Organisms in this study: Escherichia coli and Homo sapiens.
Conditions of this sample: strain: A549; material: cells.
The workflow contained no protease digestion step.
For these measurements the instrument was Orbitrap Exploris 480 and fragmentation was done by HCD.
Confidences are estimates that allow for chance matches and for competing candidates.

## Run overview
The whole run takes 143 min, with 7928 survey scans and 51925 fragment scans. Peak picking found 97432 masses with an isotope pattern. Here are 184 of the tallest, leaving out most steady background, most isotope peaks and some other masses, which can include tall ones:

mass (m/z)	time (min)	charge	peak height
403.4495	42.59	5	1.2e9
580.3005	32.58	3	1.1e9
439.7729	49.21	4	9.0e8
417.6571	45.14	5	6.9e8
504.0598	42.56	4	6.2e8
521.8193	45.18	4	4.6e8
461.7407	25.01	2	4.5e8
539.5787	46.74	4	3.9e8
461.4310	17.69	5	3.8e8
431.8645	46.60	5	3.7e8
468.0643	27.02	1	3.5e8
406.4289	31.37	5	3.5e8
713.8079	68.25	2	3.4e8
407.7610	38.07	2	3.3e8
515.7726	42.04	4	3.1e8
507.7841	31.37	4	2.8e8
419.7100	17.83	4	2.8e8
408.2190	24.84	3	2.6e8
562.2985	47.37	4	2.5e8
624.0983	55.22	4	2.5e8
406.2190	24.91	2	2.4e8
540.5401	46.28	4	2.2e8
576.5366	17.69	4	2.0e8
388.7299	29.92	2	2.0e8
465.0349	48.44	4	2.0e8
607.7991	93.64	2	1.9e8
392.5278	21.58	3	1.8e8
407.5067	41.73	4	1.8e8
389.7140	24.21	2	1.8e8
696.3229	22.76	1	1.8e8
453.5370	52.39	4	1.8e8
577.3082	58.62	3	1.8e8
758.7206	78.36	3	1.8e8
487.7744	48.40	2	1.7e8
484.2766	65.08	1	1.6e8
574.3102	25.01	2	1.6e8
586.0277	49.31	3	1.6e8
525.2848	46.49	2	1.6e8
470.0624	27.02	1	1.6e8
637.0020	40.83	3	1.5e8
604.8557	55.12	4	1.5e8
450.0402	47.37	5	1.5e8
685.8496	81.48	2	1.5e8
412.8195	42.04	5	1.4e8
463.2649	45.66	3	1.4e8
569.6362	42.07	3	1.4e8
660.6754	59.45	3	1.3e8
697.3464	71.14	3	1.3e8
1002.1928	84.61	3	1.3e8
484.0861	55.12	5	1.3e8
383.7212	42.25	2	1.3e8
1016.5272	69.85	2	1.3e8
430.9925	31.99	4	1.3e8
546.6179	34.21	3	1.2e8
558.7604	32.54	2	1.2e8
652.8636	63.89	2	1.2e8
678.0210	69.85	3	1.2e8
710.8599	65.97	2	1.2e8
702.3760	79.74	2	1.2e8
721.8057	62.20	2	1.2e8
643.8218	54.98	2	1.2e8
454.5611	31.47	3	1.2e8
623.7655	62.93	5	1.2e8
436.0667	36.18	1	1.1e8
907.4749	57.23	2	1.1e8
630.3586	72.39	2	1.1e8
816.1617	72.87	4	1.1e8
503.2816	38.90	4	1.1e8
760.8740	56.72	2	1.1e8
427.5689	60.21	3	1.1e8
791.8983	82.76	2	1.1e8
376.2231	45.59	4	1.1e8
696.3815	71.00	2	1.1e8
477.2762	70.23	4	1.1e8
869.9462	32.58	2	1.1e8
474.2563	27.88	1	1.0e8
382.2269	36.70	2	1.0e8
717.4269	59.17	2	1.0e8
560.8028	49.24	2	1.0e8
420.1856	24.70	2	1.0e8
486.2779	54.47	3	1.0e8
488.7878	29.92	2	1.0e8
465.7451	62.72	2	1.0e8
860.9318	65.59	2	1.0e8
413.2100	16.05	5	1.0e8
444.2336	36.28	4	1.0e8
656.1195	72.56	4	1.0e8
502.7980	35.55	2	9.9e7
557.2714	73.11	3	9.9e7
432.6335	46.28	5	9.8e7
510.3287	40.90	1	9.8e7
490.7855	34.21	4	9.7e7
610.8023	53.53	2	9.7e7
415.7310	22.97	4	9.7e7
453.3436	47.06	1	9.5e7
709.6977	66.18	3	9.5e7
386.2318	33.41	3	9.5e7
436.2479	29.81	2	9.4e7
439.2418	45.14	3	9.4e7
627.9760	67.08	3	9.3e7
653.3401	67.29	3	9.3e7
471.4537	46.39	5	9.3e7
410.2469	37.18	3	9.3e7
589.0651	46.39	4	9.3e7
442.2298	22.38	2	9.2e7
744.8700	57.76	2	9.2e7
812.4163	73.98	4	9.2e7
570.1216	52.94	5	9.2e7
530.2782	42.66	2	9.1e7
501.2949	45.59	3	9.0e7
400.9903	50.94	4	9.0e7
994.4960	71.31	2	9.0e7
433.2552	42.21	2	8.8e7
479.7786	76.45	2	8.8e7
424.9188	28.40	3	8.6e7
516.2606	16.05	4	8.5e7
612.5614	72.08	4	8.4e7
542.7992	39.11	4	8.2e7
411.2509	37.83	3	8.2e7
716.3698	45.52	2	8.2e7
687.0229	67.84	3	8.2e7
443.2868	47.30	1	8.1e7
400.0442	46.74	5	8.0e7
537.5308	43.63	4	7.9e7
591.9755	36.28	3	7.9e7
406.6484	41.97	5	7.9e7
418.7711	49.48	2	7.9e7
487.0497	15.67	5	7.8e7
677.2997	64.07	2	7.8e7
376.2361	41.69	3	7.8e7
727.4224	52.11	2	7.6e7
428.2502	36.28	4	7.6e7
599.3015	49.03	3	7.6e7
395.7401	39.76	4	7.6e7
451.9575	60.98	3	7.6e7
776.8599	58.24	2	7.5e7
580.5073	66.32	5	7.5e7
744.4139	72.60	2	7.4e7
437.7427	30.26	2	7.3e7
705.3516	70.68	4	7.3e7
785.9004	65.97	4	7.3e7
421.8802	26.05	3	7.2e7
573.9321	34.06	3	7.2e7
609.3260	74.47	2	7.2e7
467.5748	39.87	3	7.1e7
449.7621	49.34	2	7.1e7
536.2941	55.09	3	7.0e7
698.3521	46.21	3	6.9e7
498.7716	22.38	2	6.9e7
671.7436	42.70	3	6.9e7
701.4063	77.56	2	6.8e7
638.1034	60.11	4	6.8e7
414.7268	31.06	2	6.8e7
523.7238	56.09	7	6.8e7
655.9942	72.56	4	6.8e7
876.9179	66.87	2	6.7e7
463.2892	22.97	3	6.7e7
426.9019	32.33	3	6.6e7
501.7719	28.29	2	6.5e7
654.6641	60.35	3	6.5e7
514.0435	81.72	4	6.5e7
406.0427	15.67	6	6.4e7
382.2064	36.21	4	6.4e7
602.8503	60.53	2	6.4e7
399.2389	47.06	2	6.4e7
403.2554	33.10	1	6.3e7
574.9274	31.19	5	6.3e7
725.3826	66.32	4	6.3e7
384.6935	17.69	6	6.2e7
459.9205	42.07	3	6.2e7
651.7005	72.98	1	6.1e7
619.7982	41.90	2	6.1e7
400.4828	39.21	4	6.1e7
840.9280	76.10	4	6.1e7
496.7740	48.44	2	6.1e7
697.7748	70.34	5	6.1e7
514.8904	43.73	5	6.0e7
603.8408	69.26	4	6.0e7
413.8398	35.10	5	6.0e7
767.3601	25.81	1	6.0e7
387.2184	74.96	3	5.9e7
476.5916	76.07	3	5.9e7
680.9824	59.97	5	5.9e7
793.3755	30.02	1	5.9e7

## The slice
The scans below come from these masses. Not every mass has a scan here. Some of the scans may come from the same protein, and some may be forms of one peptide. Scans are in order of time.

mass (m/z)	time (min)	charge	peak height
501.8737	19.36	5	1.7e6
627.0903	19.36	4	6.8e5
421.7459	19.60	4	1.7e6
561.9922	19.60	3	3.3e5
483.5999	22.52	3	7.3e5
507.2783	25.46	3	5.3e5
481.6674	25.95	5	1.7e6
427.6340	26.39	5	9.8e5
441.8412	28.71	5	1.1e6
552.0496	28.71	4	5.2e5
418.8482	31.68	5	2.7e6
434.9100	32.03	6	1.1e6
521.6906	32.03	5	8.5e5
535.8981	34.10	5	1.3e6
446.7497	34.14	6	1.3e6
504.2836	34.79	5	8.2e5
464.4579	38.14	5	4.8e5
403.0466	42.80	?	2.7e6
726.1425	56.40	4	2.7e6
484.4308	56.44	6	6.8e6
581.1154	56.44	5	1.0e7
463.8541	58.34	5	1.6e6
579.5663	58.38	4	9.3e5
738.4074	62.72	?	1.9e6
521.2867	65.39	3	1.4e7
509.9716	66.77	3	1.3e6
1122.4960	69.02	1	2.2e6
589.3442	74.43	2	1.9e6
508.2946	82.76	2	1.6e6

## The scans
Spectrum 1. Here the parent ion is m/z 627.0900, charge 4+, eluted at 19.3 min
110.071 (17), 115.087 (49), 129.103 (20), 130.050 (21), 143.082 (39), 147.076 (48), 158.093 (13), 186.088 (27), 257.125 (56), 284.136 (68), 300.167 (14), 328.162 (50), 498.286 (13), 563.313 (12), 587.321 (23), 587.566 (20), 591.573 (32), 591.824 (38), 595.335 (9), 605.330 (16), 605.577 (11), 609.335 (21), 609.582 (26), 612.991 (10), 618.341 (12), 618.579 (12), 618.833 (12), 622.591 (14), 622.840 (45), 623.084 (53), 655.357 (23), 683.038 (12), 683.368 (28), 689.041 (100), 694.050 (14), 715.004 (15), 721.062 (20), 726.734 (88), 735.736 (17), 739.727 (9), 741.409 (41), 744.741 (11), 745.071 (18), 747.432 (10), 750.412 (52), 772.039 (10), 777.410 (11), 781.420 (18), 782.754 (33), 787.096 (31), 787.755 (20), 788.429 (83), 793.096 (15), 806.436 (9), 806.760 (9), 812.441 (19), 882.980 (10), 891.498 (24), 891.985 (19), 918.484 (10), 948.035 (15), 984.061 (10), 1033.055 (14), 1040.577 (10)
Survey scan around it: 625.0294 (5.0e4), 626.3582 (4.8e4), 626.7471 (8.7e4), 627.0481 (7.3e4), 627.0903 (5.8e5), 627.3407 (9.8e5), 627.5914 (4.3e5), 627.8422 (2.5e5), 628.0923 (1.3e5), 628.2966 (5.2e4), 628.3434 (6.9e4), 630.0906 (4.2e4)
Ion assignments:
ion	m/z
H immonium	110.071
a2	115.087
y1-17	130.050
b2	143.082
y1	147.076
internal AN-28	158.093
internal AN	186.088
b3	257.125
y2	284.136
a4	300.167
b4	328.162
y12^3	498.286
y20^4	591.573
y20^4+i	591.824
y21^4	609.335
y21^4+i	609.582
parent-18^4	622.591
parent-17^4	622.840
y16^3	655.357
y17^3	689.041
y18^3	726.734
b20^3	741.409
y19^3	750.412
b21^3	787.096
y20^3	788.429
y15^2	918.484
y17^2	1033.055
Candidate: AANAITKNNDLVRKRRVEGDHQ
P(correct): 90%
Competing matches: none
Protein: Tropomodulin-3 (TMOD3, Q9NYL9)

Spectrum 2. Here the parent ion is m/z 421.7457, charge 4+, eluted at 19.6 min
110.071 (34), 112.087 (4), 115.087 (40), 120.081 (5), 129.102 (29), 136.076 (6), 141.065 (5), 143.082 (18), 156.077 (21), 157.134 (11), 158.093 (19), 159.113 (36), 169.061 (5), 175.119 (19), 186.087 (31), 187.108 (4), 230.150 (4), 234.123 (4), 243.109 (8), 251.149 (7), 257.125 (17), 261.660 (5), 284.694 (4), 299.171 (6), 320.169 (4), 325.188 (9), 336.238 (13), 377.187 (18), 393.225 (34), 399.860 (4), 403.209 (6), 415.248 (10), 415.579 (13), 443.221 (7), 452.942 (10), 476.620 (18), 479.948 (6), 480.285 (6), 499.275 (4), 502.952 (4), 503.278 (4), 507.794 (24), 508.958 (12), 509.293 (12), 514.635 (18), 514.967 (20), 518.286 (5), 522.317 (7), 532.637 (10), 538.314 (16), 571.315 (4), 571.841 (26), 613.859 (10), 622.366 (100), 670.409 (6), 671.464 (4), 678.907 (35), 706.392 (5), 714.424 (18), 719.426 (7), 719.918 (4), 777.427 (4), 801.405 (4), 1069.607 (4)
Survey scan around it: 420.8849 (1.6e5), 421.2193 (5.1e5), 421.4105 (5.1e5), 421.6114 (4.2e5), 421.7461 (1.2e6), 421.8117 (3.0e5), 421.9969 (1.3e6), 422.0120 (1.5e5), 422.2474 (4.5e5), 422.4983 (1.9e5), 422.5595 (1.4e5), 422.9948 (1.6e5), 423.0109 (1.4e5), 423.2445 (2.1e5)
Against scan 1, the neutral mass is about 821.38 Da lighter. Recurring here: scan 1's b2 and b3. Shifted by that mass, divided by the ion's charge: scan 1's y15^2 to 507.794 (y8^2 here), y17^2 to 622.366 (y10^2 here), y17^3 to 415.248 (y10^3 here), y18^3 to 452.942 (y11^3 here), y19^3 to 476.620 (y12^3 here).
Ion assignments:
ion	m/z
R-17 immonium	112.087
a2	115.087
b2	143.082
y1-17	158.093
y1	175.119
internal AN	186.087
internal TK	230.150
b3	257.125
internal NAI	299.171
y5^2	336.238
y10^3	415.248
y10^3+i	415.579
y11^3	452.942
y12^3	476.620
y8^2	507.794
y13^3	514.635
y13^3+i	514.967
y14^3	538.314
y9^2	571.841
y10-17^2	613.859
y10^2	622.366
y5	671.464
y11^2	678.907
y12^2	714.424
Candidate: AANAITKNNDLVRKR
P(correct): 99%
Competing matches: none
Protein: Tropomodulin-3 (TMOD3, Q9NYL9)

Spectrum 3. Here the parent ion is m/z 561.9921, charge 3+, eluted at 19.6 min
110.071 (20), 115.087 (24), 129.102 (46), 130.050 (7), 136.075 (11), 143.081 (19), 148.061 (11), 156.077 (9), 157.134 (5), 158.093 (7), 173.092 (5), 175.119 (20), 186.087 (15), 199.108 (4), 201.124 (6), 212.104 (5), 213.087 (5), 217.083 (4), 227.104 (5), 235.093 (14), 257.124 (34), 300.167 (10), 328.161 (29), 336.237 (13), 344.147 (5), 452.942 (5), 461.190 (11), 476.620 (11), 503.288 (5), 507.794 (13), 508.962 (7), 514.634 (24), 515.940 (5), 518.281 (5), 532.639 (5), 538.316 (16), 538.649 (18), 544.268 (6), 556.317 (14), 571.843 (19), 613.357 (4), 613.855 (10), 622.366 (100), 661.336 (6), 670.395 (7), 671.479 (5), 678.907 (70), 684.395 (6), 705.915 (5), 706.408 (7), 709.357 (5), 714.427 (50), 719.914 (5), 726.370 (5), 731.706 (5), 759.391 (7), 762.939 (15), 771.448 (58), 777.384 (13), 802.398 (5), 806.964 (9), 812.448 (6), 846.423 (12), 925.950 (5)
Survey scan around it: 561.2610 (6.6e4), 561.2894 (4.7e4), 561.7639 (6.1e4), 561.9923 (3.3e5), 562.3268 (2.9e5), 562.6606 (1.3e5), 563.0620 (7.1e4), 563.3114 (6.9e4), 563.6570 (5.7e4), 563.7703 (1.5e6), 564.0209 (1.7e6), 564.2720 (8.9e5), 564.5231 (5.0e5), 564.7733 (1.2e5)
Same neutral mass as scan 2, at another charge and at about the same time. The peaks in common include that scan's y8^2, y9^2, y10^2, y11^2, y12^2, y12^3, y13^3 and y14^3.
Ion assignments:
ion	m/z
a2	115.087
b2	143.081
y1-17	158.093
y1	175.119
internal AN	186.087
b3	257.124
a4	300.167
b4	328.161
y5^2	336.237
y12^3	476.620
y8^2	507.794
y13^3	514.634
y14^3	538.316
y14^3+i	538.649
parent-17^3	556.317
y9^2	571.843
y10-18^2	613.357
y10-17^2	613.855
y10^2	622.366
b7	670.395
y11^2	678.907
y12-17^2	705.915
y12^2	714.427
y13-17^2	762.939
y13^2	771.448
y14^2	806.964
Candidate: AANAITKNNDLVRKR
P(correct): 99%
Competing matches: none
Protein: Tropomodulin-3 (TMOD3, Q9NYL9)

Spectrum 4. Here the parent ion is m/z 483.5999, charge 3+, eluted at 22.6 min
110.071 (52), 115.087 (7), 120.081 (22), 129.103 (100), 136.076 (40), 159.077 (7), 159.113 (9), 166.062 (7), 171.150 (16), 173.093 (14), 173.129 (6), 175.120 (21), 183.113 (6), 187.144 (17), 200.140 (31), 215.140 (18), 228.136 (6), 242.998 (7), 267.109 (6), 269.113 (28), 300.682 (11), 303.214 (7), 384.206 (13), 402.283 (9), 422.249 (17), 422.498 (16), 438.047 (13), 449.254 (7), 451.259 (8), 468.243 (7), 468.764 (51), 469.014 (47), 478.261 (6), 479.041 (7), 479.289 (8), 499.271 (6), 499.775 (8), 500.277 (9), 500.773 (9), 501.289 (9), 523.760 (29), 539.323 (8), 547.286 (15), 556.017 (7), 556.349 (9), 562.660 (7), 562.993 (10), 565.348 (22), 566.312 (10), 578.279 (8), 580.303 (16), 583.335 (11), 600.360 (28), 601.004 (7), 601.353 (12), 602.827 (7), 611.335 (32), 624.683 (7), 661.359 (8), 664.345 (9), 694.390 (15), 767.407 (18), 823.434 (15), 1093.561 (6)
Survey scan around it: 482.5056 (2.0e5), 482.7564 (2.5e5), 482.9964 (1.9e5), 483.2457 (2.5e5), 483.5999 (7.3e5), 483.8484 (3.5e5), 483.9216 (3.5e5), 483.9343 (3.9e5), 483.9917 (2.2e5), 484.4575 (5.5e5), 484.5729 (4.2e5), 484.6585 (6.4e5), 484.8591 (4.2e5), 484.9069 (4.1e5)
Ion assignments:
ion	m/z
Y immonium	136.076
y1	175.120
a2	200.140
b2	228.136
y2	303.214
y3	402.283
y9^2	547.286
y4	565.348
y10-17^2	602.827
y10^2	611.335
y5	694.390
y6	823.434
y9	1093.561
Candidate: NLKAAQEEYVKR
P(correct): 99%
Competing matches: none
Protein: Fructose-bisphosphate aldolase A (ALDOA, P04075)

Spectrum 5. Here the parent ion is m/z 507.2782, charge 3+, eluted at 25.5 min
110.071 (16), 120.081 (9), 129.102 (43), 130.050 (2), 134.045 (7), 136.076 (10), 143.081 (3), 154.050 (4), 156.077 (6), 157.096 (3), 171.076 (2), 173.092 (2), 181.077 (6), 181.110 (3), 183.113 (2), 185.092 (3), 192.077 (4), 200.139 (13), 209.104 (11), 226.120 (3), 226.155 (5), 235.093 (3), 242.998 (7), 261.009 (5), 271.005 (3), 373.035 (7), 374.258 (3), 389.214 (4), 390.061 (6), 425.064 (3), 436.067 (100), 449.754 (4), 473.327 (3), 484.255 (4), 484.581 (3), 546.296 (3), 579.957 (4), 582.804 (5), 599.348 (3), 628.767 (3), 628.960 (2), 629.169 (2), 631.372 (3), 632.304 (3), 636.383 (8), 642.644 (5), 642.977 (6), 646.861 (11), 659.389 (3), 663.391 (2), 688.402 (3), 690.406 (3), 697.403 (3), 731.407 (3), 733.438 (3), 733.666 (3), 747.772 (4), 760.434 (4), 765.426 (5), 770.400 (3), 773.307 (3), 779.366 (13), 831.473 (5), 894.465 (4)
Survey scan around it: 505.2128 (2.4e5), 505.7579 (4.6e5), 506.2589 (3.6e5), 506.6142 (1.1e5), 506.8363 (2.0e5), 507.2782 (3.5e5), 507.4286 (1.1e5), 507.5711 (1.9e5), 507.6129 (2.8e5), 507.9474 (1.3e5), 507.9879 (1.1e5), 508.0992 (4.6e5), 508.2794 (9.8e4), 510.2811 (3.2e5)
Against scan 4, this peptide measures about 71.03 Da heavier. Moved by the same mass: scan 4's y2 to 374.258 (y3 here), y3 to 473.327 (y4 here), y4 to 636.383 (y5 here), y5 to 765.426 (y6 here), y6 to 894.465 (y7 here).
Ion assignments:
ion	m/z
Y immonium	136.076
a2	200.139
y3	374.258
y4	473.327
y10^2	582.804
y5	636.383
y11^2	646.861
y6	765.426
y7	894.465
Candidate: NLKAAQEEYVKRA
P(correct): 90%
Competing matches: none
Protein: Fructose-bisphosphate aldolase A (ALDOA, P04075)

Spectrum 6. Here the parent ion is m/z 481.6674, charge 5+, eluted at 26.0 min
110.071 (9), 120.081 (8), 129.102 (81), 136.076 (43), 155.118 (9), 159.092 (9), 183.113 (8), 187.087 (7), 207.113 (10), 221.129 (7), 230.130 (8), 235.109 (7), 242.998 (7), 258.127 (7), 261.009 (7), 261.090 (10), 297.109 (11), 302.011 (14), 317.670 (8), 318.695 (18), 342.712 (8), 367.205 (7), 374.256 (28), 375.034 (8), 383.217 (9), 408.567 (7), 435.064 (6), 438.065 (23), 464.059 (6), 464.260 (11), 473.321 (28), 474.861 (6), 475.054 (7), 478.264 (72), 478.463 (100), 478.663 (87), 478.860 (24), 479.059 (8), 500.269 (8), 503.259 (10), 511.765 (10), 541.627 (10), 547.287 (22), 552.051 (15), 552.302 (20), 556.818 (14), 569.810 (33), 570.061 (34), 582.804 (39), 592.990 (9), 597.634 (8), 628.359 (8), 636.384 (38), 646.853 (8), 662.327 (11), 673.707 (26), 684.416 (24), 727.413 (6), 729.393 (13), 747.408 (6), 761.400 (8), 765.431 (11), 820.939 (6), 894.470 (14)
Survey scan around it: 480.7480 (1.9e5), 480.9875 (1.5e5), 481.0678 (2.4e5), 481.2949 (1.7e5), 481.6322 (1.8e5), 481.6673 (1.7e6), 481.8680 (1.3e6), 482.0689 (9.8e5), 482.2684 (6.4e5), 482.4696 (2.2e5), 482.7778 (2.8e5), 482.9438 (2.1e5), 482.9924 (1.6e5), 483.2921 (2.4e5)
Relative to scan 5, the neutral mass is about 884.49 Da heavier. Shared peaks include that scan's y3, y4, y5, y6, y7, y10^2 and y11^2.
Ion assignments:
ion	m/z
Y immonium	136.076
W immonium	159.092
b2-17	183.113
y5^2	318.695
y3	374.256
y6^2	383.217
y4	473.321
parent-17^5	478.264
parent-17^5+i	478.463
parent-17^5+2i	478.663
parent-17^5+3i	478.860
b5	500.269
y8-17^2	503.259
y8^2	511.765
y9^2	547.287
b10^2	556.818
y10^2	582.804
y15^3	592.990
b6	628.359
y5	636.384
y11^2	646.853
y18^3	673.707
y6-18	747.408
y6	765.431
y7	894.470
Candidate: KAWGGKKENLKAAQEEYVKRA
P(correct): 99%
Competing matches: none
Protein: Fructose-bisphosphate aldolase A (ALDOA, P04075)

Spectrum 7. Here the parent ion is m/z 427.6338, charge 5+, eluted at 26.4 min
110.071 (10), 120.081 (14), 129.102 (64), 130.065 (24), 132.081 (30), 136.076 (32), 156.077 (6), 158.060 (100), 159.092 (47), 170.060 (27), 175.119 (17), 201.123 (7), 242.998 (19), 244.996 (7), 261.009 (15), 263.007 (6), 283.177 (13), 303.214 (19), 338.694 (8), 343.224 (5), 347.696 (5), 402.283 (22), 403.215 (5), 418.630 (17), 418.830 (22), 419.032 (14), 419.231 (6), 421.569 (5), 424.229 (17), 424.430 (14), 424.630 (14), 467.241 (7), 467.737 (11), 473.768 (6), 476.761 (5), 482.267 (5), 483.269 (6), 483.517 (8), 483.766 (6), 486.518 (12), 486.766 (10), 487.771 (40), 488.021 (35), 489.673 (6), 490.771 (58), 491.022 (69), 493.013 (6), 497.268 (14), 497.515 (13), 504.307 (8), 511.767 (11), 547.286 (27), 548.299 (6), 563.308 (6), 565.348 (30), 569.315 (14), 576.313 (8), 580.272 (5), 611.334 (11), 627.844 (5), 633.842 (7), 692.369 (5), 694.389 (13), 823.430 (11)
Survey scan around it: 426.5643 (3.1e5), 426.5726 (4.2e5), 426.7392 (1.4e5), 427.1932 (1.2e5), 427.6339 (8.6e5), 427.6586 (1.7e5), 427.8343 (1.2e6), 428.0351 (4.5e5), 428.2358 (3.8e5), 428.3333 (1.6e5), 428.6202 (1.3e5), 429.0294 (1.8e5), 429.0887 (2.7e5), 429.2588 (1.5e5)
Relative to scan 4, the neutral mass is about 685.35 Da heavier. Shared peaks include that scan's y1, y2, y3, y4, y5, y6, y9^2 and y10^2.
Ion assignments:
ion	m/z
Y immonium	136.076
W immonium	159.092
y1	175.119
y4^2	283.177
y2	303.214
y5-18^2	338.694
y5^2	347.696
y3	402.283
y6-18^2	403.215
parent-17^5	424.229
parent-17^5+i	424.430
parent-17^5+2i	424.630
y7-18^2	467.241
y7-17^2	467.737
y8^2	511.767
y9^2	547.286
b10-17^2	548.299
y4	565.348
y14^3	569.315
y10^2	611.334
y5	694.389
y6	823.430
Candidate: WGGKKENLKAAQEEYVKR
P(correct): 99%
Competing matches: none
Protein: Fructose-bisphosphate aldolase A (ALDOA, P04075)

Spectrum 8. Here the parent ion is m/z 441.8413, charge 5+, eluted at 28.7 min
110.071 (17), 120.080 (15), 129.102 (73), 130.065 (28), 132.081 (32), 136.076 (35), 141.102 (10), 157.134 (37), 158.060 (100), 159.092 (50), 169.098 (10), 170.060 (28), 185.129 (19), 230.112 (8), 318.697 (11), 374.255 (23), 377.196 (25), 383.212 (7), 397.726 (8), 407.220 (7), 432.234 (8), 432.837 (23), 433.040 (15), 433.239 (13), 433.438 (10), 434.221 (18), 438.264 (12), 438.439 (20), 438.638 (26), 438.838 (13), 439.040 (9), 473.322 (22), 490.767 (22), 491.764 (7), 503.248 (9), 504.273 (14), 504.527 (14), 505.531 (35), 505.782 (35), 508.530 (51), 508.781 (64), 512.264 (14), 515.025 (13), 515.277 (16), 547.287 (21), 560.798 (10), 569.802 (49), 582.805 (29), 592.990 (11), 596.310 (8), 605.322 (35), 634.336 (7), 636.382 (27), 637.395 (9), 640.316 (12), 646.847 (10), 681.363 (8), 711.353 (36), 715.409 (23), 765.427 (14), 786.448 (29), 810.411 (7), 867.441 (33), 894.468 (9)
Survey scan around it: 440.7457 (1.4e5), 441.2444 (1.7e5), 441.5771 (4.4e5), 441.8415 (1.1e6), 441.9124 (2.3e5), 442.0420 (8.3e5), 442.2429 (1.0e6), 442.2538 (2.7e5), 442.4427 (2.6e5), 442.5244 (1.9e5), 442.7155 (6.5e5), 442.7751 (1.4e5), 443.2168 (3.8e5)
Against scan 7, the neutral mass is about 71.04 Da heavier. Moved by the same mass, divided by the ion's charge: scan 7's y2 to 374.255 (y3 here), y3 to 473.322 (y4 here), y4 to 636.382 (y5 here), y4^2 to 318.697 (y5^2 here), y5 to 765.427 (y6 here).
Ion assignments:
ion	m/z
Y immonium	136.076
W immonium	159.092
y5^2	318.697
y3	374.255
y6^2	383.212
parent-17^5	438.439
parent-17^5+i	438.638
parent-17^5+2i	438.838
parent-17^5+3i	439.040
y4	473.322
y8-17^2	503.248
y9^2	547.287
y10^2	582.805
y15^3	592.990
y5	636.382
y11^2	646.847
y6	765.427
y7	894.468
Candidate: WGGKKENLKAAQEEYVKRA
P(correct): 99%
Competing matches: none
Protein: Fructose-bisphosphate aldolase A (ALDOA, P04075)

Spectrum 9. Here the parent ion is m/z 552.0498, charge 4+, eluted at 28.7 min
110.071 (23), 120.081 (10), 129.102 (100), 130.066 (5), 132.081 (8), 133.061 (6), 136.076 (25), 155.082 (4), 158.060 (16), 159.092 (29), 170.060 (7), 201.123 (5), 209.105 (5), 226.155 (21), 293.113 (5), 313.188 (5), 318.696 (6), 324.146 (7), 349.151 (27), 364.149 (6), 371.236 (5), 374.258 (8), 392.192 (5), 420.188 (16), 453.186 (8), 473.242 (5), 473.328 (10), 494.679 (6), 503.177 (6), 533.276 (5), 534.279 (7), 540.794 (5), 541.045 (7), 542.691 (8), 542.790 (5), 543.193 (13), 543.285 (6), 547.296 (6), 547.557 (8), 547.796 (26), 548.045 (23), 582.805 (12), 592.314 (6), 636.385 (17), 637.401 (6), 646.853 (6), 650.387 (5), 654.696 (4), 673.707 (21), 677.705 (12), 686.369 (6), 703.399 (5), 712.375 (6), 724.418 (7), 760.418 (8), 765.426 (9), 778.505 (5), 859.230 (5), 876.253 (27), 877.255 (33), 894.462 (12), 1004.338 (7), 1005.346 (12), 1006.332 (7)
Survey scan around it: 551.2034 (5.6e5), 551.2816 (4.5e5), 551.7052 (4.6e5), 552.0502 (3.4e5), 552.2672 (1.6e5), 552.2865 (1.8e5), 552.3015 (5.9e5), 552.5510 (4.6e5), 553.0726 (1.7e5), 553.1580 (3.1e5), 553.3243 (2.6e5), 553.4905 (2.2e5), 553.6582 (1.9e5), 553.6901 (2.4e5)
The same neutral mass as scan 8, in a different charge state and at about the same time. Shared peaks include scan 8's y4, y5, y5^2, y6, y7, y9^2, y10^2 and y11^2.
Ion assignments:
ion	m/z
Y immonium	136.076
W immonium	159.092
y5^2	318.696
y3	374.258
b7-17^2	392.192
y4	473.328
y9^2	547.296
parent-18^4	547.557
parent-17^4	547.796
parent-17^4+i	548.045
y10^2	582.805
y5	636.385
y11^2	646.853
y17^3	654.696
y18^3	673.707
b6	686.369
y12^2	703.399
b13-17^2	712.375
y13^2	760.418
y6	765.426
y7	894.462
Candidate: WGGKKENLKAAQEEYVKRA
P(correct): 99%
Competing matches: none
Protein: Fructose-bisphosphate aldolase A (ALDOA, P04075)

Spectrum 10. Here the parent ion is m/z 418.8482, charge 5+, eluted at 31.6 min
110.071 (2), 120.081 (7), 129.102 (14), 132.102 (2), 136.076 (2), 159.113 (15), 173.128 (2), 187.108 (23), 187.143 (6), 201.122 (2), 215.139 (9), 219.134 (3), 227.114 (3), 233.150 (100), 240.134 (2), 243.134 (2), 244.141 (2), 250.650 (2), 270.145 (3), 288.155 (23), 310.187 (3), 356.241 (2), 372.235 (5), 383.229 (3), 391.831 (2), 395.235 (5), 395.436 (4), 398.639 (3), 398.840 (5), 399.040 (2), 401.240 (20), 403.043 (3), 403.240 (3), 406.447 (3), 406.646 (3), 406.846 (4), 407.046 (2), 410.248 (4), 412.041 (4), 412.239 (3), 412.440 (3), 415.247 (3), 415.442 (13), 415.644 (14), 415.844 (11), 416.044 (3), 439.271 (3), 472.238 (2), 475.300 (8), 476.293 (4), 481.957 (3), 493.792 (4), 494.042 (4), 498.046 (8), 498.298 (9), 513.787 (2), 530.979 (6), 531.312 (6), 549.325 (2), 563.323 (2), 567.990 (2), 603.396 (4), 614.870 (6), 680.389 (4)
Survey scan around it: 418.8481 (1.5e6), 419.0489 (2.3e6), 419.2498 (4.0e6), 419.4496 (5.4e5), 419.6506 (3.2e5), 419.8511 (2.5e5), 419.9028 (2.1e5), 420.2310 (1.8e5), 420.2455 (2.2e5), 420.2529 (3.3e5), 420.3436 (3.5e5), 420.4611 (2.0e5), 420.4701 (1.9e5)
Ion assignments:
ion	m/z
F immonium	120.081
b2-17	227.114
b2	244.141
b4^2	250.650
b3	372.235
b10^3	410.248
parent-18^5	415.247
parent-17^5	415.442
parent-17^5+i	415.644
parent-17^5+2i	415.844
parent-17^5+3i	416.044
y11^3	439.271
y4	475.300
y12^3	481.957
y13^3	530.979
y13^3+i	531.312
b9-18^2	549.325
y5	603.396
b10^2	614.870
b11^2	680.389
Candidate: SRKQFQLRALMQKARKT
P(correct): 99%
Competing matches: none
Protein: Tumor susceptibility gene 101 protein (TSG101, Q99816)

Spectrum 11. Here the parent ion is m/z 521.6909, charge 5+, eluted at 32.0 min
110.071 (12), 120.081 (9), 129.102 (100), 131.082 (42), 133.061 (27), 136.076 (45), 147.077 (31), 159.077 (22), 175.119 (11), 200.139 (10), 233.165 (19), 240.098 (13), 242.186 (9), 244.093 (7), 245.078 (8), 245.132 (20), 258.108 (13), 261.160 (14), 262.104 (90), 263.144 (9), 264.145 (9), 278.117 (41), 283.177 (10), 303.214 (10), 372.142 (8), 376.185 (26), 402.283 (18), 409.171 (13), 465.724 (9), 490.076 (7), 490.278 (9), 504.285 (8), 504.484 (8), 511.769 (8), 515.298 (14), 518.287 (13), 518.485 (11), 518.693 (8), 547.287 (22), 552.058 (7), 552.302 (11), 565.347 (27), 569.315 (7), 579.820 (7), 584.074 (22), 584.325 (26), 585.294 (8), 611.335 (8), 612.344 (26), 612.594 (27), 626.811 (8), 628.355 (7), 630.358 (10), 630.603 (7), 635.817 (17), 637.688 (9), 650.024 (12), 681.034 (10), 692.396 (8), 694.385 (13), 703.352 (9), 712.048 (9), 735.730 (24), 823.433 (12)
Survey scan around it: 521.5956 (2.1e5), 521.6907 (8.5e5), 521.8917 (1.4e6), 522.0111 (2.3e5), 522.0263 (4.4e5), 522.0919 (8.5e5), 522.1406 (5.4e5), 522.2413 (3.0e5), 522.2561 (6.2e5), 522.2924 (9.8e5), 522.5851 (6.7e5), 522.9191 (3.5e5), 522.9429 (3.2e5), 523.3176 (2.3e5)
Compared with scan 7, the neutral mass is about 470.29 Da heavier. The peaks in common include scan 7's y4, y4^2, y5, y6, y8^2, y9^2, y10^2 and y14^3.
Ion assignments:
ion	m/z
a2	131.082
Y immonium	136.076
b2	159.077
y1	175.119
y4^2	283.177
y2	303.214
y3	402.283
y21^5	490.076
y21^5+i	490.278
y22^5	504.285
y22^5+i	504.484
y8^2	511.769
parent-17^5	518.287
parent-17^5+i	518.485
y9^2	547.287
y4	565.347
y14^3	569.315
y10^2	611.335
b18^3	637.688
y17^3	650.024
b13^2	692.396
y5	694.385
y18^3	712.048
y19^3	735.730
y6	823.433
Candidate: SALKAWGGKKENLKAAQEEYVKR
P(correct): 99%
Competing matches: none
Protein: Fructose-bisphosphate aldolase A (ALDOA, P04075)

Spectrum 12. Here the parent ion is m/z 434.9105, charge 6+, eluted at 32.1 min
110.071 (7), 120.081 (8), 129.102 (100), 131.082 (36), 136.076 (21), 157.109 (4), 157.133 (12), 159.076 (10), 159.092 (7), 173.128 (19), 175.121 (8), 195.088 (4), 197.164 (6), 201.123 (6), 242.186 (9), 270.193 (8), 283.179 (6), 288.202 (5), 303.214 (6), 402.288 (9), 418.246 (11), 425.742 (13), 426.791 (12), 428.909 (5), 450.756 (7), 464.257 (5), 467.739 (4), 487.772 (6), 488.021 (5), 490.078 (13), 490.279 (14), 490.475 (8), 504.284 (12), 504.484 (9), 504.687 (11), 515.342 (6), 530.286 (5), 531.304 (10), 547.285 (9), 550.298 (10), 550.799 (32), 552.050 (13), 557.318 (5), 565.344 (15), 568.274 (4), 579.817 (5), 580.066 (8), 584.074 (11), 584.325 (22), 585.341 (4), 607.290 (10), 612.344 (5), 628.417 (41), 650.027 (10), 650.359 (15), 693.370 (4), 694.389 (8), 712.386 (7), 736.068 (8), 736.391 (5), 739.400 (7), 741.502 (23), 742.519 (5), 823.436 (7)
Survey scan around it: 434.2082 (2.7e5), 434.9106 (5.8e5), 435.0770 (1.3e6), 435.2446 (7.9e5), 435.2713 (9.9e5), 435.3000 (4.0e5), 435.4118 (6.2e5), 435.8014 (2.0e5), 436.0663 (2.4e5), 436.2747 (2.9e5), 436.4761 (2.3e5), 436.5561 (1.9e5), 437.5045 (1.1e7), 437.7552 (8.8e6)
Same neutral mass as scan 11, at another charge and at about the same time. The peaks in common include scan 11's y2, y3, y4, y4^2, y5, y6, y9^2 and y17^3.
Ion assignments:
ion	m/z
a2	131.082
Y immonium	136.076
y1-18	157.109
b2	159.076
W immonium	159.092
y1	175.121
y4^2	283.179
y2	303.214
y3	402.288
y7-17^2	467.739
y9^2	547.285
y4	565.344
y17^3	650.027
y17^3+i	650.359
y5	694.389
y6	823.436
Candidate: SALKAWGGKKENLKAAQEEYVKR
P(correct): 90%
Competing matches: none
Protein: Fructose-bisphosphate aldolase A (ALDOA, P04075)

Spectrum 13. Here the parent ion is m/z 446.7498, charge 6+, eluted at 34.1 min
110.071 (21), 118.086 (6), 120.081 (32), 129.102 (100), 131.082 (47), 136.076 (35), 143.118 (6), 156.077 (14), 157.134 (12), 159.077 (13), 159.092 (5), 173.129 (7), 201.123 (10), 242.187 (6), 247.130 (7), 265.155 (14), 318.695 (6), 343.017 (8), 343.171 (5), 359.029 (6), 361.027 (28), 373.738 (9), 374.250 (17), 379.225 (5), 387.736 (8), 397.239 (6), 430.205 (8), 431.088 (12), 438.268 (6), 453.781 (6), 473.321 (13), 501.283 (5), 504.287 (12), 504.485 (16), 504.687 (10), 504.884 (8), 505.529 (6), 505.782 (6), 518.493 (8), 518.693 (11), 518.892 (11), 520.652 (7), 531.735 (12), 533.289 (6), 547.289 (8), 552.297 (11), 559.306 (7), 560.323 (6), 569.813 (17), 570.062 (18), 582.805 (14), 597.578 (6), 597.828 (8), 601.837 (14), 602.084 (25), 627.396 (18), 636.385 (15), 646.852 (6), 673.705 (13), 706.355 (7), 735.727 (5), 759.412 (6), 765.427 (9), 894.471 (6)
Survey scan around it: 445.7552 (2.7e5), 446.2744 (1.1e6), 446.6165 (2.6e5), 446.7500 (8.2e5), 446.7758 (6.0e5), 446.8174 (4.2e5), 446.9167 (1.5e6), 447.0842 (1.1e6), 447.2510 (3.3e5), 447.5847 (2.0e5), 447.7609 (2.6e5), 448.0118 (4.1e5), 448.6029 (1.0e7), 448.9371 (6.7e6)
Against scan 12, this peptide measures about 71.04 Da heavier. Shared peaks include that scan's b2. Shifted by that mass, divided by the ion's charge: that scan's y2 to 374.250 (y3 here), y3 to 473.321 (y4 here), y4 to 636.385 (y5 here), y4^2 to 318.695 (y5^2 here), y5 to 765.427 (y6 here).
Ion assignments:
ion	m/z
a2	131.082
Y immonium	136.076
b2	159.077
W immonium	159.092
y5^2	318.695
y3	374.250
y4	473.321
y9^2	547.289
y10^2	582.805
y5	636.385
y11^2	646.852
y18^3	673.705
y19^3	735.727
y20^3	759.412
y6	765.427
y7	894.471
Candidate: SALKAWGGKKENLKAAQEEYVKRA
P(correct): 99%
Competing matches: none
Protein: Fructose-bisphosphate aldolase A (ALDOA, P04075)

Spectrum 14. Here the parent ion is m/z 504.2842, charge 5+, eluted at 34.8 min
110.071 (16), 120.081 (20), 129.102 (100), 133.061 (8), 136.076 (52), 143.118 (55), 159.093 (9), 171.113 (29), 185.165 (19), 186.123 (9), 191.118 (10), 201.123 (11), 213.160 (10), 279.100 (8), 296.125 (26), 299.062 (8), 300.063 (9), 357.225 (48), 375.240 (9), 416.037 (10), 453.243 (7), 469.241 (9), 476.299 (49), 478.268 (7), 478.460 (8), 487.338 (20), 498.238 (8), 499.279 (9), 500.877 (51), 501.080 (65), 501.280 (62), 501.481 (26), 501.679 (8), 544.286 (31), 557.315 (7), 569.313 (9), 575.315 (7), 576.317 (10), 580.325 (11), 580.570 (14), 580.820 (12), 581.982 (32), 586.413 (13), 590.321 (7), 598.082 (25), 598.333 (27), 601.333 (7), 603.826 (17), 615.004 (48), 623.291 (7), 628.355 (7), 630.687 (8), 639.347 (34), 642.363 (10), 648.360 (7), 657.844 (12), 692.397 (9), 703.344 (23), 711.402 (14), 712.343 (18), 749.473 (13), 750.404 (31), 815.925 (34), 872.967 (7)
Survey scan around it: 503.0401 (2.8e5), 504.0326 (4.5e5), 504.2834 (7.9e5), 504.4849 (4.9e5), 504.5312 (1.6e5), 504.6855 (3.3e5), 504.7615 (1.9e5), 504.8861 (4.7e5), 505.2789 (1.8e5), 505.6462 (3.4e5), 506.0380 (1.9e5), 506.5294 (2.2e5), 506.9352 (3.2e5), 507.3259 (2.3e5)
Compared with scan 6, this peptide measures about 113.08 Da heavier. Recurring here: that scan's b6. Moved by the same mass, divided by the ion's charge: scan 6's y3 to 487.338 (y4 here), y4 to 586.413 (y5 here), y5 to 749.473 (y6 here), y5^2 to 375.240 (y6^2 here), y9^2 to 603.826 (y10^2 here).
Ion assignments:
ion	m/z
Y immonium	136.076
W immonium	159.093
y6^2	375.240
y4	487.338
parent-17^5	500.877
parent-17^5+i	501.080
parent-17^5+2i	501.280
parent-17^5+3i	501.481
y5	586.413
b16^3	590.321
y10^2	603.826
b6	628.355
y16^3	630.687
y11^2	639.347
y18^3	692.397
y19^3	711.402
y6	749.473
y15-17^2	872.967
Candidate: KAWGGKKENLKAAQEEYVKRAL
P(correct): 90%
Competing matches: none
Protein: Fructose-bisphosphate aldolase A (ALDOA, P04075)

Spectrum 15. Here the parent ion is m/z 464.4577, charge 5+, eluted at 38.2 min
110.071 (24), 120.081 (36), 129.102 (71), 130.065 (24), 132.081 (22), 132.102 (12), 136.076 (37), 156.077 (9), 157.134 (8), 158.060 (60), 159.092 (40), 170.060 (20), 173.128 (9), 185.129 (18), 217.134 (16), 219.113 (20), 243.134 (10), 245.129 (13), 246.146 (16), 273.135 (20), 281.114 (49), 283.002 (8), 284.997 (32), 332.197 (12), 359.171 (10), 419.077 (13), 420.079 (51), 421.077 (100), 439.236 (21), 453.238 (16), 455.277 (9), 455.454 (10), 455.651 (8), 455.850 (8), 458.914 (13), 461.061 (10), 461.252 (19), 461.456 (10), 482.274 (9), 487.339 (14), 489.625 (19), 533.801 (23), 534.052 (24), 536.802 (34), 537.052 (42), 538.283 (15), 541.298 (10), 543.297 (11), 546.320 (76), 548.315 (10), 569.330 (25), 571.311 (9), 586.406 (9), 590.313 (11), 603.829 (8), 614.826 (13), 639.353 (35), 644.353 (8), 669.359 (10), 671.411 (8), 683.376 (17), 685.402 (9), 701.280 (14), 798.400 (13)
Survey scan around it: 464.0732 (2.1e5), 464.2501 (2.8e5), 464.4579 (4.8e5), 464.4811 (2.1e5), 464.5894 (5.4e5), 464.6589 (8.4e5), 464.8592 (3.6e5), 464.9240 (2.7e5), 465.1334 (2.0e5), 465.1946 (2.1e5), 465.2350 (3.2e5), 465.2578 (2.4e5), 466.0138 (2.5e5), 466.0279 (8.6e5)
Compared with scan 8, the neutral mass is about 113.08 Da heavier. Shifted by that mass, divided by the ion's charge: scan 8's y3 to 487.339 (y4 here), y4 to 586.406 (y5 here), y9^2 to 603.829 (y10^2 here), y10^2 to 639.353 (y11^2 here).
Ion assignments:
ion	m/z
y1	132.102
Y immonium	136.076
W immonium	159.092
y2-18	185.129
a3	273.135
parent-17^5	461.061
y4	487.339
y5	586.406
y10^2	603.829
y11^2	639.353
Candidate: WGGKKENLKAAQEEYVKRAL
P(correct): 90%
Competing matches: none
Protein: Fructose-bisphosphate aldolase A (ALDOA, P04075)

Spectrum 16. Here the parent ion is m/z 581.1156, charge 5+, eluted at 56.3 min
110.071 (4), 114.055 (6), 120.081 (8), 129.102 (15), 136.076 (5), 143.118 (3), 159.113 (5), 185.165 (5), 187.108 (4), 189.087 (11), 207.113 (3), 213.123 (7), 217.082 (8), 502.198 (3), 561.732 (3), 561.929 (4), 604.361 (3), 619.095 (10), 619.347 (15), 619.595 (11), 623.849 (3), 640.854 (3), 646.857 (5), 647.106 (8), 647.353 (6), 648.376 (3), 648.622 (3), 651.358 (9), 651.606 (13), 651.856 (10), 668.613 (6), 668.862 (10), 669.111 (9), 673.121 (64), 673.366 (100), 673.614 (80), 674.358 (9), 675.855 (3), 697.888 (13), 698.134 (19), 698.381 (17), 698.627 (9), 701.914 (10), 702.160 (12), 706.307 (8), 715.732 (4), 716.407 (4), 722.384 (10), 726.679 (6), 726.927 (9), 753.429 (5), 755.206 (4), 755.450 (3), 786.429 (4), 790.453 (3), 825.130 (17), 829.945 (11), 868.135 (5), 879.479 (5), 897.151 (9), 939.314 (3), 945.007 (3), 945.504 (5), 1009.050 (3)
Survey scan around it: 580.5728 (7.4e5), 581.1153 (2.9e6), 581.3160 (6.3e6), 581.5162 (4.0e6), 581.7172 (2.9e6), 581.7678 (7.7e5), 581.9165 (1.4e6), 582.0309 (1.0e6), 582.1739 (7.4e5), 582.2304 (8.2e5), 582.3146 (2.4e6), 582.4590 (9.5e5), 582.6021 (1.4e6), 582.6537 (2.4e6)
Ion assignments:
ion	m/z
b1	114.055
Y immonium	136.076
b2	213.123
y10^2	640.854
y17^3	715.732
y11^2	722.384
y18^3	753.429
y12^2	786.429
y20^3	825.130
y13^2	829.945
y21^3	868.135
y14^2	879.479
y22^3	897.151
y15^2	945.007
y15^2+i	945.504
y16^2	1009.050
Candidate: (ac)-AVSESQLKKMVSKYKYRDLTVRET
P(correct): 90%
Competing matches: none
Protein: Tumor susceptibility gene 101 protein (TSG101, Q99816)

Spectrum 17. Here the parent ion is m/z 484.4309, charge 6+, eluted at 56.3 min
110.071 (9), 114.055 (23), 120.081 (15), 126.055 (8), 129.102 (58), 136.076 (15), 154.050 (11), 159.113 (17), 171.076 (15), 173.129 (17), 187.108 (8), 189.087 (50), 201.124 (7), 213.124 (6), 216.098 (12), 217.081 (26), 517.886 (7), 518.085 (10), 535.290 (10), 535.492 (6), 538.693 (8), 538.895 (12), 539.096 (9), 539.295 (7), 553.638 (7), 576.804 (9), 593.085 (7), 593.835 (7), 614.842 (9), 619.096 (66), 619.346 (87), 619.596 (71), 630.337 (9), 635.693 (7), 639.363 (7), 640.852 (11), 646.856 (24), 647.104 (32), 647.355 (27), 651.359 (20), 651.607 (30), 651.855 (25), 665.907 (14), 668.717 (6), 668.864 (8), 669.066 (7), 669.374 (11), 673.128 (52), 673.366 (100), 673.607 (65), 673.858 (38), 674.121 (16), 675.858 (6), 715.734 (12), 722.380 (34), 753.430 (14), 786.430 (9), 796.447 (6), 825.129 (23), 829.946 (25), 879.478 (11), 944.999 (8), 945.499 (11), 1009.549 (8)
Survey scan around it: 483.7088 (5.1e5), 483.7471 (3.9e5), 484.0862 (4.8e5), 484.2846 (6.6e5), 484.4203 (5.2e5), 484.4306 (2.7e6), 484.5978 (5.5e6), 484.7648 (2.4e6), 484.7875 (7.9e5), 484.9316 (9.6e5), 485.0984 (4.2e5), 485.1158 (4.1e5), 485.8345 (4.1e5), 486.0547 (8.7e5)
Same neutral mass as scan 16, at another charge and at about the same time. Recurring here: that scan's y11^2, y12^2, y13^2, y14^2, y15^2, y17^3, y18^3 and y20^3.
Ion assignments:
ion	m/z
b1	114.055
Y immonium	136.076
b2	213.124
y13^3	553.638
y9^2	576.804
y15^3	630.337
y10^2	640.852
y17^3	715.734
y11^2	722.380
y18^3	753.430
y12^2	786.430
y20^3	825.129
y13^2	829.946
y14^2	879.478
y15^2	944.999
y15^2+i	945.499
Candidate: (ac)-AVSESQLKKMVSKYKYRDLTVRET
P(correct): 99%
Competing matches: none
Protein: Tumor susceptibility gene 101 protein (TSG101, Q99816)

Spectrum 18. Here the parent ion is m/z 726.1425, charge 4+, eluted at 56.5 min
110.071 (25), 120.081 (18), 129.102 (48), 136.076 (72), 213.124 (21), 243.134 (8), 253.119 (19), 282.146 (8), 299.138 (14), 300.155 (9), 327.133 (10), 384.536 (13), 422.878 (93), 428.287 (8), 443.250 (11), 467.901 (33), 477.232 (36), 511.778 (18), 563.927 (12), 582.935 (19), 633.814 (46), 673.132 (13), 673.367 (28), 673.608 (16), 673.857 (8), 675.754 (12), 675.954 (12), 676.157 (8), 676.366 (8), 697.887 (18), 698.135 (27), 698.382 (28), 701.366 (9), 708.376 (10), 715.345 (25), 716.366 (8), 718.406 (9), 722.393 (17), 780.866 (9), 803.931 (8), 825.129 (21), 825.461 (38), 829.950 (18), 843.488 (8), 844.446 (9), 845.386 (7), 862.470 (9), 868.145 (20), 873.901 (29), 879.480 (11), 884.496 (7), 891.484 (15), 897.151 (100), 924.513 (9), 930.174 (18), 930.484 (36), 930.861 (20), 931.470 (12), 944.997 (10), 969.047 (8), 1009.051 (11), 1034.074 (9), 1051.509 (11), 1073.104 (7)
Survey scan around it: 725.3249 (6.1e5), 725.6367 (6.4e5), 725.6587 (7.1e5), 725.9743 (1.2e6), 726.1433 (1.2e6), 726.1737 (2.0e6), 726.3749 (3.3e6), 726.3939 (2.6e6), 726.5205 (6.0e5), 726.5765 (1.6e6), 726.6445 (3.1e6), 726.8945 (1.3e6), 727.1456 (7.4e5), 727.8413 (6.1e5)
Same neutral mass as scan 16, in a different charge state and at about the same time. Recurring here: scan 16's y11^2, y13^2, y14^2, y15^2, y16^2, y20^3, y21^3 and y22^3.
Ion assignments:
ion	m/z
Y immonium	136.076
b2	213.124
b3-18	282.146
b3	300.155
y23^4	697.887
y23^4+i	698.135
y23^4+2i	698.382
y6	718.406
y11^2	722.393
y20^3	825.129
y20^3+i	825.461
y13^2	829.950
y21^3	868.145
y14^2	879.480
y22^3	897.151
y23^3	930.174
y15^2	944.997
y16^2	1009.051
y17^2	1073.104
Candidate: (ac)-AVSESQLKKMVSKYKYRDLTVRET
P(correct): 90%
Competing matches: none
Protein: Tumor susceptibility gene 101 protein (TSG101, Q99816)

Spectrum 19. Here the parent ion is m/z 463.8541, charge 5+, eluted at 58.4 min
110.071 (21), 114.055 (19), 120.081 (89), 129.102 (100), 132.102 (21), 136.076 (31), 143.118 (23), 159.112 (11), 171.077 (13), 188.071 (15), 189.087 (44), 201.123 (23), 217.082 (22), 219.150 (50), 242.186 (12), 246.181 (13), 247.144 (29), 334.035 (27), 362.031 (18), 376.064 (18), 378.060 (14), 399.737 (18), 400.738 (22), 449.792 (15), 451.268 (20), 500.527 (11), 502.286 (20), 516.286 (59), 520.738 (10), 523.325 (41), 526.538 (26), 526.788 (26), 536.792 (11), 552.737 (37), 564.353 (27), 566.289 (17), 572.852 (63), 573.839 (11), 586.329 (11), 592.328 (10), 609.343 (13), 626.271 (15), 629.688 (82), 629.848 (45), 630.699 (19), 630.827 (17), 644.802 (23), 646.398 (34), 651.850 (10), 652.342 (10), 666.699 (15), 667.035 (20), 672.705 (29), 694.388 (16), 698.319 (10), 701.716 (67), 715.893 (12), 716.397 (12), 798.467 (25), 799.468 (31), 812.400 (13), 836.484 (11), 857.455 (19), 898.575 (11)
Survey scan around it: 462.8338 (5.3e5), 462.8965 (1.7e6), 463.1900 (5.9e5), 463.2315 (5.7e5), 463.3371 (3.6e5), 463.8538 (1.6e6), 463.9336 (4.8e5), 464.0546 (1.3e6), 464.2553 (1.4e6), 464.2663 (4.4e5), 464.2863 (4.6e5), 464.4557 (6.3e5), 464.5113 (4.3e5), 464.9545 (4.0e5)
Compared with scan 18, the neutral mass is about 586.31 Da lighter. Moved by the same mass, divided by the ion's charge: scan 18's y6 to 132.102 (y1 here), y13^2 to 536.792 (y8^2 here), y14^2 to 586.329 (y9^2 here), y15^2 to 651.850 (y10^2 here), y16^2 to 715.893 (y11^2 here).
Ion assignments:
ion	m/z
b1	114.055
y1	132.102
Y immonium	136.076
y8^2	536.792
y4	566.289
y9^2	586.329
b6-18	626.271
y15^3	629.688
y10^2	651.850
y16^3	672.705
y5	694.388
y17^3	701.716
y11^2	715.893
y11^2+i	716.397
y13^2	836.484
y6	857.455
Candidate: (ac)-AVSESQLKKMVSKYKYRDL
P(correct): 99%
Competing matches: none
Protein: Tumor susceptibility gene 101 protein (TSG101, Q99816)

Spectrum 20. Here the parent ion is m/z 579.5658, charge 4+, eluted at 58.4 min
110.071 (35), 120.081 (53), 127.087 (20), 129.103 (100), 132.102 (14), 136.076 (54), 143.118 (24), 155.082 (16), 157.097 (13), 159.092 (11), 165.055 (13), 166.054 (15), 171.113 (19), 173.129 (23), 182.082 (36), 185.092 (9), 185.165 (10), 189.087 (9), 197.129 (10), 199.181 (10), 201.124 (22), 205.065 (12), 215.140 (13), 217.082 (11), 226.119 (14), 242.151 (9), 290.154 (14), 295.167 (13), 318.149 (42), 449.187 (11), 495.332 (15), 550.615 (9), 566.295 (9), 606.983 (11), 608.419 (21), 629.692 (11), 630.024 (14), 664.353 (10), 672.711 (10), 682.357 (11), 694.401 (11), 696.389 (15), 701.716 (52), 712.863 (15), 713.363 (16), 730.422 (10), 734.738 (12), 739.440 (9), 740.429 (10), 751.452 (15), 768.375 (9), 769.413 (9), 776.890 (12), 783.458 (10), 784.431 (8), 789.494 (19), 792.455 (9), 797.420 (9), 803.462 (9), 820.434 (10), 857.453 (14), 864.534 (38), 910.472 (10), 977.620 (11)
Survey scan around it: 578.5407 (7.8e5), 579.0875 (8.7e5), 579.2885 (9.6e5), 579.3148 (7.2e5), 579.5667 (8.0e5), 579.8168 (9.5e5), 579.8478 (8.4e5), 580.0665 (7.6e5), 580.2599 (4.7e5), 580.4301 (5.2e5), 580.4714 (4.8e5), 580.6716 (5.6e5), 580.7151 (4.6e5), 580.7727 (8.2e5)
The same neutral mass as scan 19, in a different charge state and at about the same time. Recurring here: scan 19's y1, y4, y5, y6, y15^3, y16^3 and y17^3.
Ion assignments:
ion	m/z
y1	132.102
Y immonium	136.076
y4	566.295
y15^3	629.692
y15^3+i	630.024
y16^3	672.711
y5	694.401
y17^3	701.716
y18^3	734.738
y6	857.453
Candidate: (ac)-AVSESQLKKMVSKYKYRDL
P(correct): 85%
Competing matches: none
Protein: Tumor susceptibility gene 101 protein (TSG101, Q99816)

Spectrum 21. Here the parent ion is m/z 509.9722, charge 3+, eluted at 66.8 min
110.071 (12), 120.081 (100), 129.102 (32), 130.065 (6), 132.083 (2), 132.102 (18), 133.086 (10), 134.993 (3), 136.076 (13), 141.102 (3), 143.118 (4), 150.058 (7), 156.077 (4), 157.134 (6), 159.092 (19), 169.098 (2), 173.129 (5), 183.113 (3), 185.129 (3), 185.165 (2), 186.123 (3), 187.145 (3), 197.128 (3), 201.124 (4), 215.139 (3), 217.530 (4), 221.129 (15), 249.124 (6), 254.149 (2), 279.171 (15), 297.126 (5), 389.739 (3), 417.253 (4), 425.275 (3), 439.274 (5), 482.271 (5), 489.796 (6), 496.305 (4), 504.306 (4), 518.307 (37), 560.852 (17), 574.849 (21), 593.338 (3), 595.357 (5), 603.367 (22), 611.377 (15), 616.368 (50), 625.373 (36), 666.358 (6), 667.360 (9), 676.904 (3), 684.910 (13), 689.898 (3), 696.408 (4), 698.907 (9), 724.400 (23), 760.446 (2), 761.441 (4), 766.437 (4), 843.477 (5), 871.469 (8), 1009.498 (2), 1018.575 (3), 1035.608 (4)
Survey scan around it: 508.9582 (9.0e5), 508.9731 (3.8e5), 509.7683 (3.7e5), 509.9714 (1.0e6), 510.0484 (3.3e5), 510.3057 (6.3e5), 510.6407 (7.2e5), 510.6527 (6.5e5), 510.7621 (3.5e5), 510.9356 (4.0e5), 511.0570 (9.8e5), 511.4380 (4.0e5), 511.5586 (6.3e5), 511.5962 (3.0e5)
Ion assignments:
ion	m/z
F immonium	120.081
y1	132.102
internal PA-28	141.102
internal PA	169.098
internal TV-28	173.129
internal TV-18	183.113
internal IT-28	187.145
internal VP	197.128
internal TV	201.124
internal IT	215.139
internal TF-28	221.129
internal TF	249.124
y2	279.171
b7^2	389.739
b8^2	439.274
b9^2	489.796
b4-17	496.305
b10^2	518.307
b11^2	574.849
b12-18^2	616.368
b12^2	625.373
b13-18^2	689.898
b13^2	698.907
b7-17	761.441
b10-17	1018.575
b10	1035.608
Candidate: RRTVPPAVTGITFL
P(correct): 99%
Competing matches: none
Protein: Fructose-bisphosphate aldolase A (ALDOA, P04075)

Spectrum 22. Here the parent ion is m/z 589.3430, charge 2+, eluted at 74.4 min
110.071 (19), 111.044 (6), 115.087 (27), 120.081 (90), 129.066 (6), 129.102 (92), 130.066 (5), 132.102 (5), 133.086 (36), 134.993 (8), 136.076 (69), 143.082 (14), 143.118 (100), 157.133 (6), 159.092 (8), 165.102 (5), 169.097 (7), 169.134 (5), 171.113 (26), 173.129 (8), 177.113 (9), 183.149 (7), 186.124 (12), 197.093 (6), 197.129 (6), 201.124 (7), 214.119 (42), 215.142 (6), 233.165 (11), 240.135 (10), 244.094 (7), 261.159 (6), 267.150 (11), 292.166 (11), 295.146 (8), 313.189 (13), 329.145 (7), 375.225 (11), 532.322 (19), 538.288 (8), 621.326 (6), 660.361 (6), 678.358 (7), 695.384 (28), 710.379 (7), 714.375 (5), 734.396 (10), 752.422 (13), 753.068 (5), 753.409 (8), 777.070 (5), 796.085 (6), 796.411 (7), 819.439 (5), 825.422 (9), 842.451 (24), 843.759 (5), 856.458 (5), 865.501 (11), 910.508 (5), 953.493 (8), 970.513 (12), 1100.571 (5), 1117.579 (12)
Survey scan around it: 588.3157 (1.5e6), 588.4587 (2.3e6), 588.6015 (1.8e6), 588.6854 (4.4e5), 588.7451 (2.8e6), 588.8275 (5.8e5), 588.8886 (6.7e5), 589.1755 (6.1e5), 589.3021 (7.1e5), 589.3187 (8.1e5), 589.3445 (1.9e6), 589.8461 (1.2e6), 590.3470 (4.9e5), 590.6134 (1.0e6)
Ion assignments:
ion	m/z
y1	132.102
Y immonium	136.076
a2	186.124
b2-17	197.093
b2	214.119
b3	313.189
y3	375.225
y4	538.288
y6	752.422
y7	865.501
Candidate: VNVITLYKDL
P(correct): 99%
Competing matches: none
Protein: Tumor susceptibility gene 101 protein (TSG101, Q99816)

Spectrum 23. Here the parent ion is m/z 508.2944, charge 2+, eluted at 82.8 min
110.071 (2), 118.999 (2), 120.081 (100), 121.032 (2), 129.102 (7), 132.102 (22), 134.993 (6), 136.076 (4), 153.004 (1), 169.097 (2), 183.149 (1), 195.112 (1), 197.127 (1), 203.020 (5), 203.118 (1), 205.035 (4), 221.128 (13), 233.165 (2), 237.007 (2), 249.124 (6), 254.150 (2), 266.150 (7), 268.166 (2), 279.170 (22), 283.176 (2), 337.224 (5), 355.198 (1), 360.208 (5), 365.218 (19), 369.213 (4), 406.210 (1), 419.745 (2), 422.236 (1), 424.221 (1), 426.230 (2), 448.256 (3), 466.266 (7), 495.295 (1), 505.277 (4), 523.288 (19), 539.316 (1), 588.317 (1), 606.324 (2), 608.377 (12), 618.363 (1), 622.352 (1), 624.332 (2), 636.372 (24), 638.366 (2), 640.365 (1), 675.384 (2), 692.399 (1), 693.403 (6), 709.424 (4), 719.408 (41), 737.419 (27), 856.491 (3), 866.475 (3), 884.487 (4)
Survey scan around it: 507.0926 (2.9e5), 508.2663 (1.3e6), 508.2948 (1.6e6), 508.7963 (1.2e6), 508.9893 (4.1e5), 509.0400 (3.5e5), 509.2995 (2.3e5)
Against scan 21, the neutral mass is about 512.32 Da lighter. The peaks in common include that scan's y1 and y2. Shifted by that mass: that scan's b10 to 523.288 (b6 here).
Ion assignments:
ion	m/z
F immonium	120.081
y1	132.102
internal PA	169.097
b2	195.112
internal TF-28	221.128
internal TF	249.124
b3	266.150
internal PAV	268.166
y2	279.170
a4	337.224
b4	365.218
internal PAVT	369.213
b5-18	448.256
b5	466.266
a6	495.295
b6-18	505.277
b6	523.288
internal PAVTGI	539.316
a7	608.377
b7-18	618.363
b7	636.372
a8	709.424
b8-18	719.408
b8	737.419
a9	856.491
b9-18	866.475
b9	884.487
Candidate: PPAVTGITFL
P(correct): 99%
Competing matches: none
Protein: Fructose-bisphosphate aldolase A (ALDOA, P04075)

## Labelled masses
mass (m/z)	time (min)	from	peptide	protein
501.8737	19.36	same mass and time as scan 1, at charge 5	AANAITKNNDLVRKRRVEGDHQ	TMOD3
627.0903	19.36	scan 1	AANAITKNNDLVRKRRVEGDHQ	TMOD3
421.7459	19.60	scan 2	AANAITKNNDLVRKR	TMOD3
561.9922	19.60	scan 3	AANAITKNNDLVRKR	TMOD3
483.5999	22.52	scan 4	NLKAAQEEYVKR	ALDOA
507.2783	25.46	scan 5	NLKAAQEEYVKRA	ALDOA
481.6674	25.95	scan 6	KAWGGKKENLKAAQEEYVKRA	ALDOA
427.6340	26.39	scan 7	WGGKKENLKAAQEEYVKR	ALDOA
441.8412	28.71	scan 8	WGGKKENLKAAQEEYVKRA	ALDOA
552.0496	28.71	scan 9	WGGKKENLKAAQEEYVKRA	ALDOA
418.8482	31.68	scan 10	SRKQFQLRALMQKARKT	TSG101
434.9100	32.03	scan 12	SALKAWGGKKENLKAAQEEYVKR	ALDOA
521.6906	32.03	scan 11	SALKAWGGKKENLKAAQEEYVKR	ALDOA
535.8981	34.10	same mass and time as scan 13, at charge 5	SALKAWGGKKENLKAAQEEYVKRA	ALDOA
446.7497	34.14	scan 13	SALKAWGGKKENLKAAQEEYVKRA	ALDOA
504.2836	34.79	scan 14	KAWGGKKENLKAAQEEYVKRAL	ALDOA
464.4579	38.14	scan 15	WGGKKENLKAAQEEYVKRAL	ALDOA
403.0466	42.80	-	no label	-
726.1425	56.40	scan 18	(ac)-AVSESQLKKMVSKYKYRDLTVRET	TSG101
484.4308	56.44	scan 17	(ac)-AVSESQLKKMVSKYKYRDLTVRET	TSG101
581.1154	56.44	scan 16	(ac)-AVSESQLKKMVSKYKYRDLTVRET	TSG101
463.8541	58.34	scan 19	(ac)-AVSESQLKKMVSKYKYRDL	TSG101
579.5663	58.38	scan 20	(ac)-AVSESQLKKMVSKYKYRDL	TSG101
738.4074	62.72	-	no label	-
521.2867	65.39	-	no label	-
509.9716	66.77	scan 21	RRTVPPAVTGITFL	ALDOA
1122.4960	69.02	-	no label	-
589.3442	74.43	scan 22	VNVITLYKDL	TSG101
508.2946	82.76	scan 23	PPAVTGITFL	ALDOA

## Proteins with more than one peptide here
- Scans 1, 2 and 3: 2 peptides of Tropomodulin-3 (TMOD3, Q9NYL9). These scans cover residues 331-352 of its 352 residues.
- Scans 4, 5, 6, 7, 8, 9, 11, 12, 13, 14, 15, 21 and 23: 11 peptides of Fructose-bisphosphate aldolase A (ALDOA, P04075). These scans cover residues 258-271 and 309-333 of its 364 residues.
- Scans 10, 16, 17, 18, 19, 20 and 22: 4 peptides of Tumor susceptibility gene 101 protein (TSG101, Q99816). These scans cover residues 2-35 and 367-383 of its 390 residues.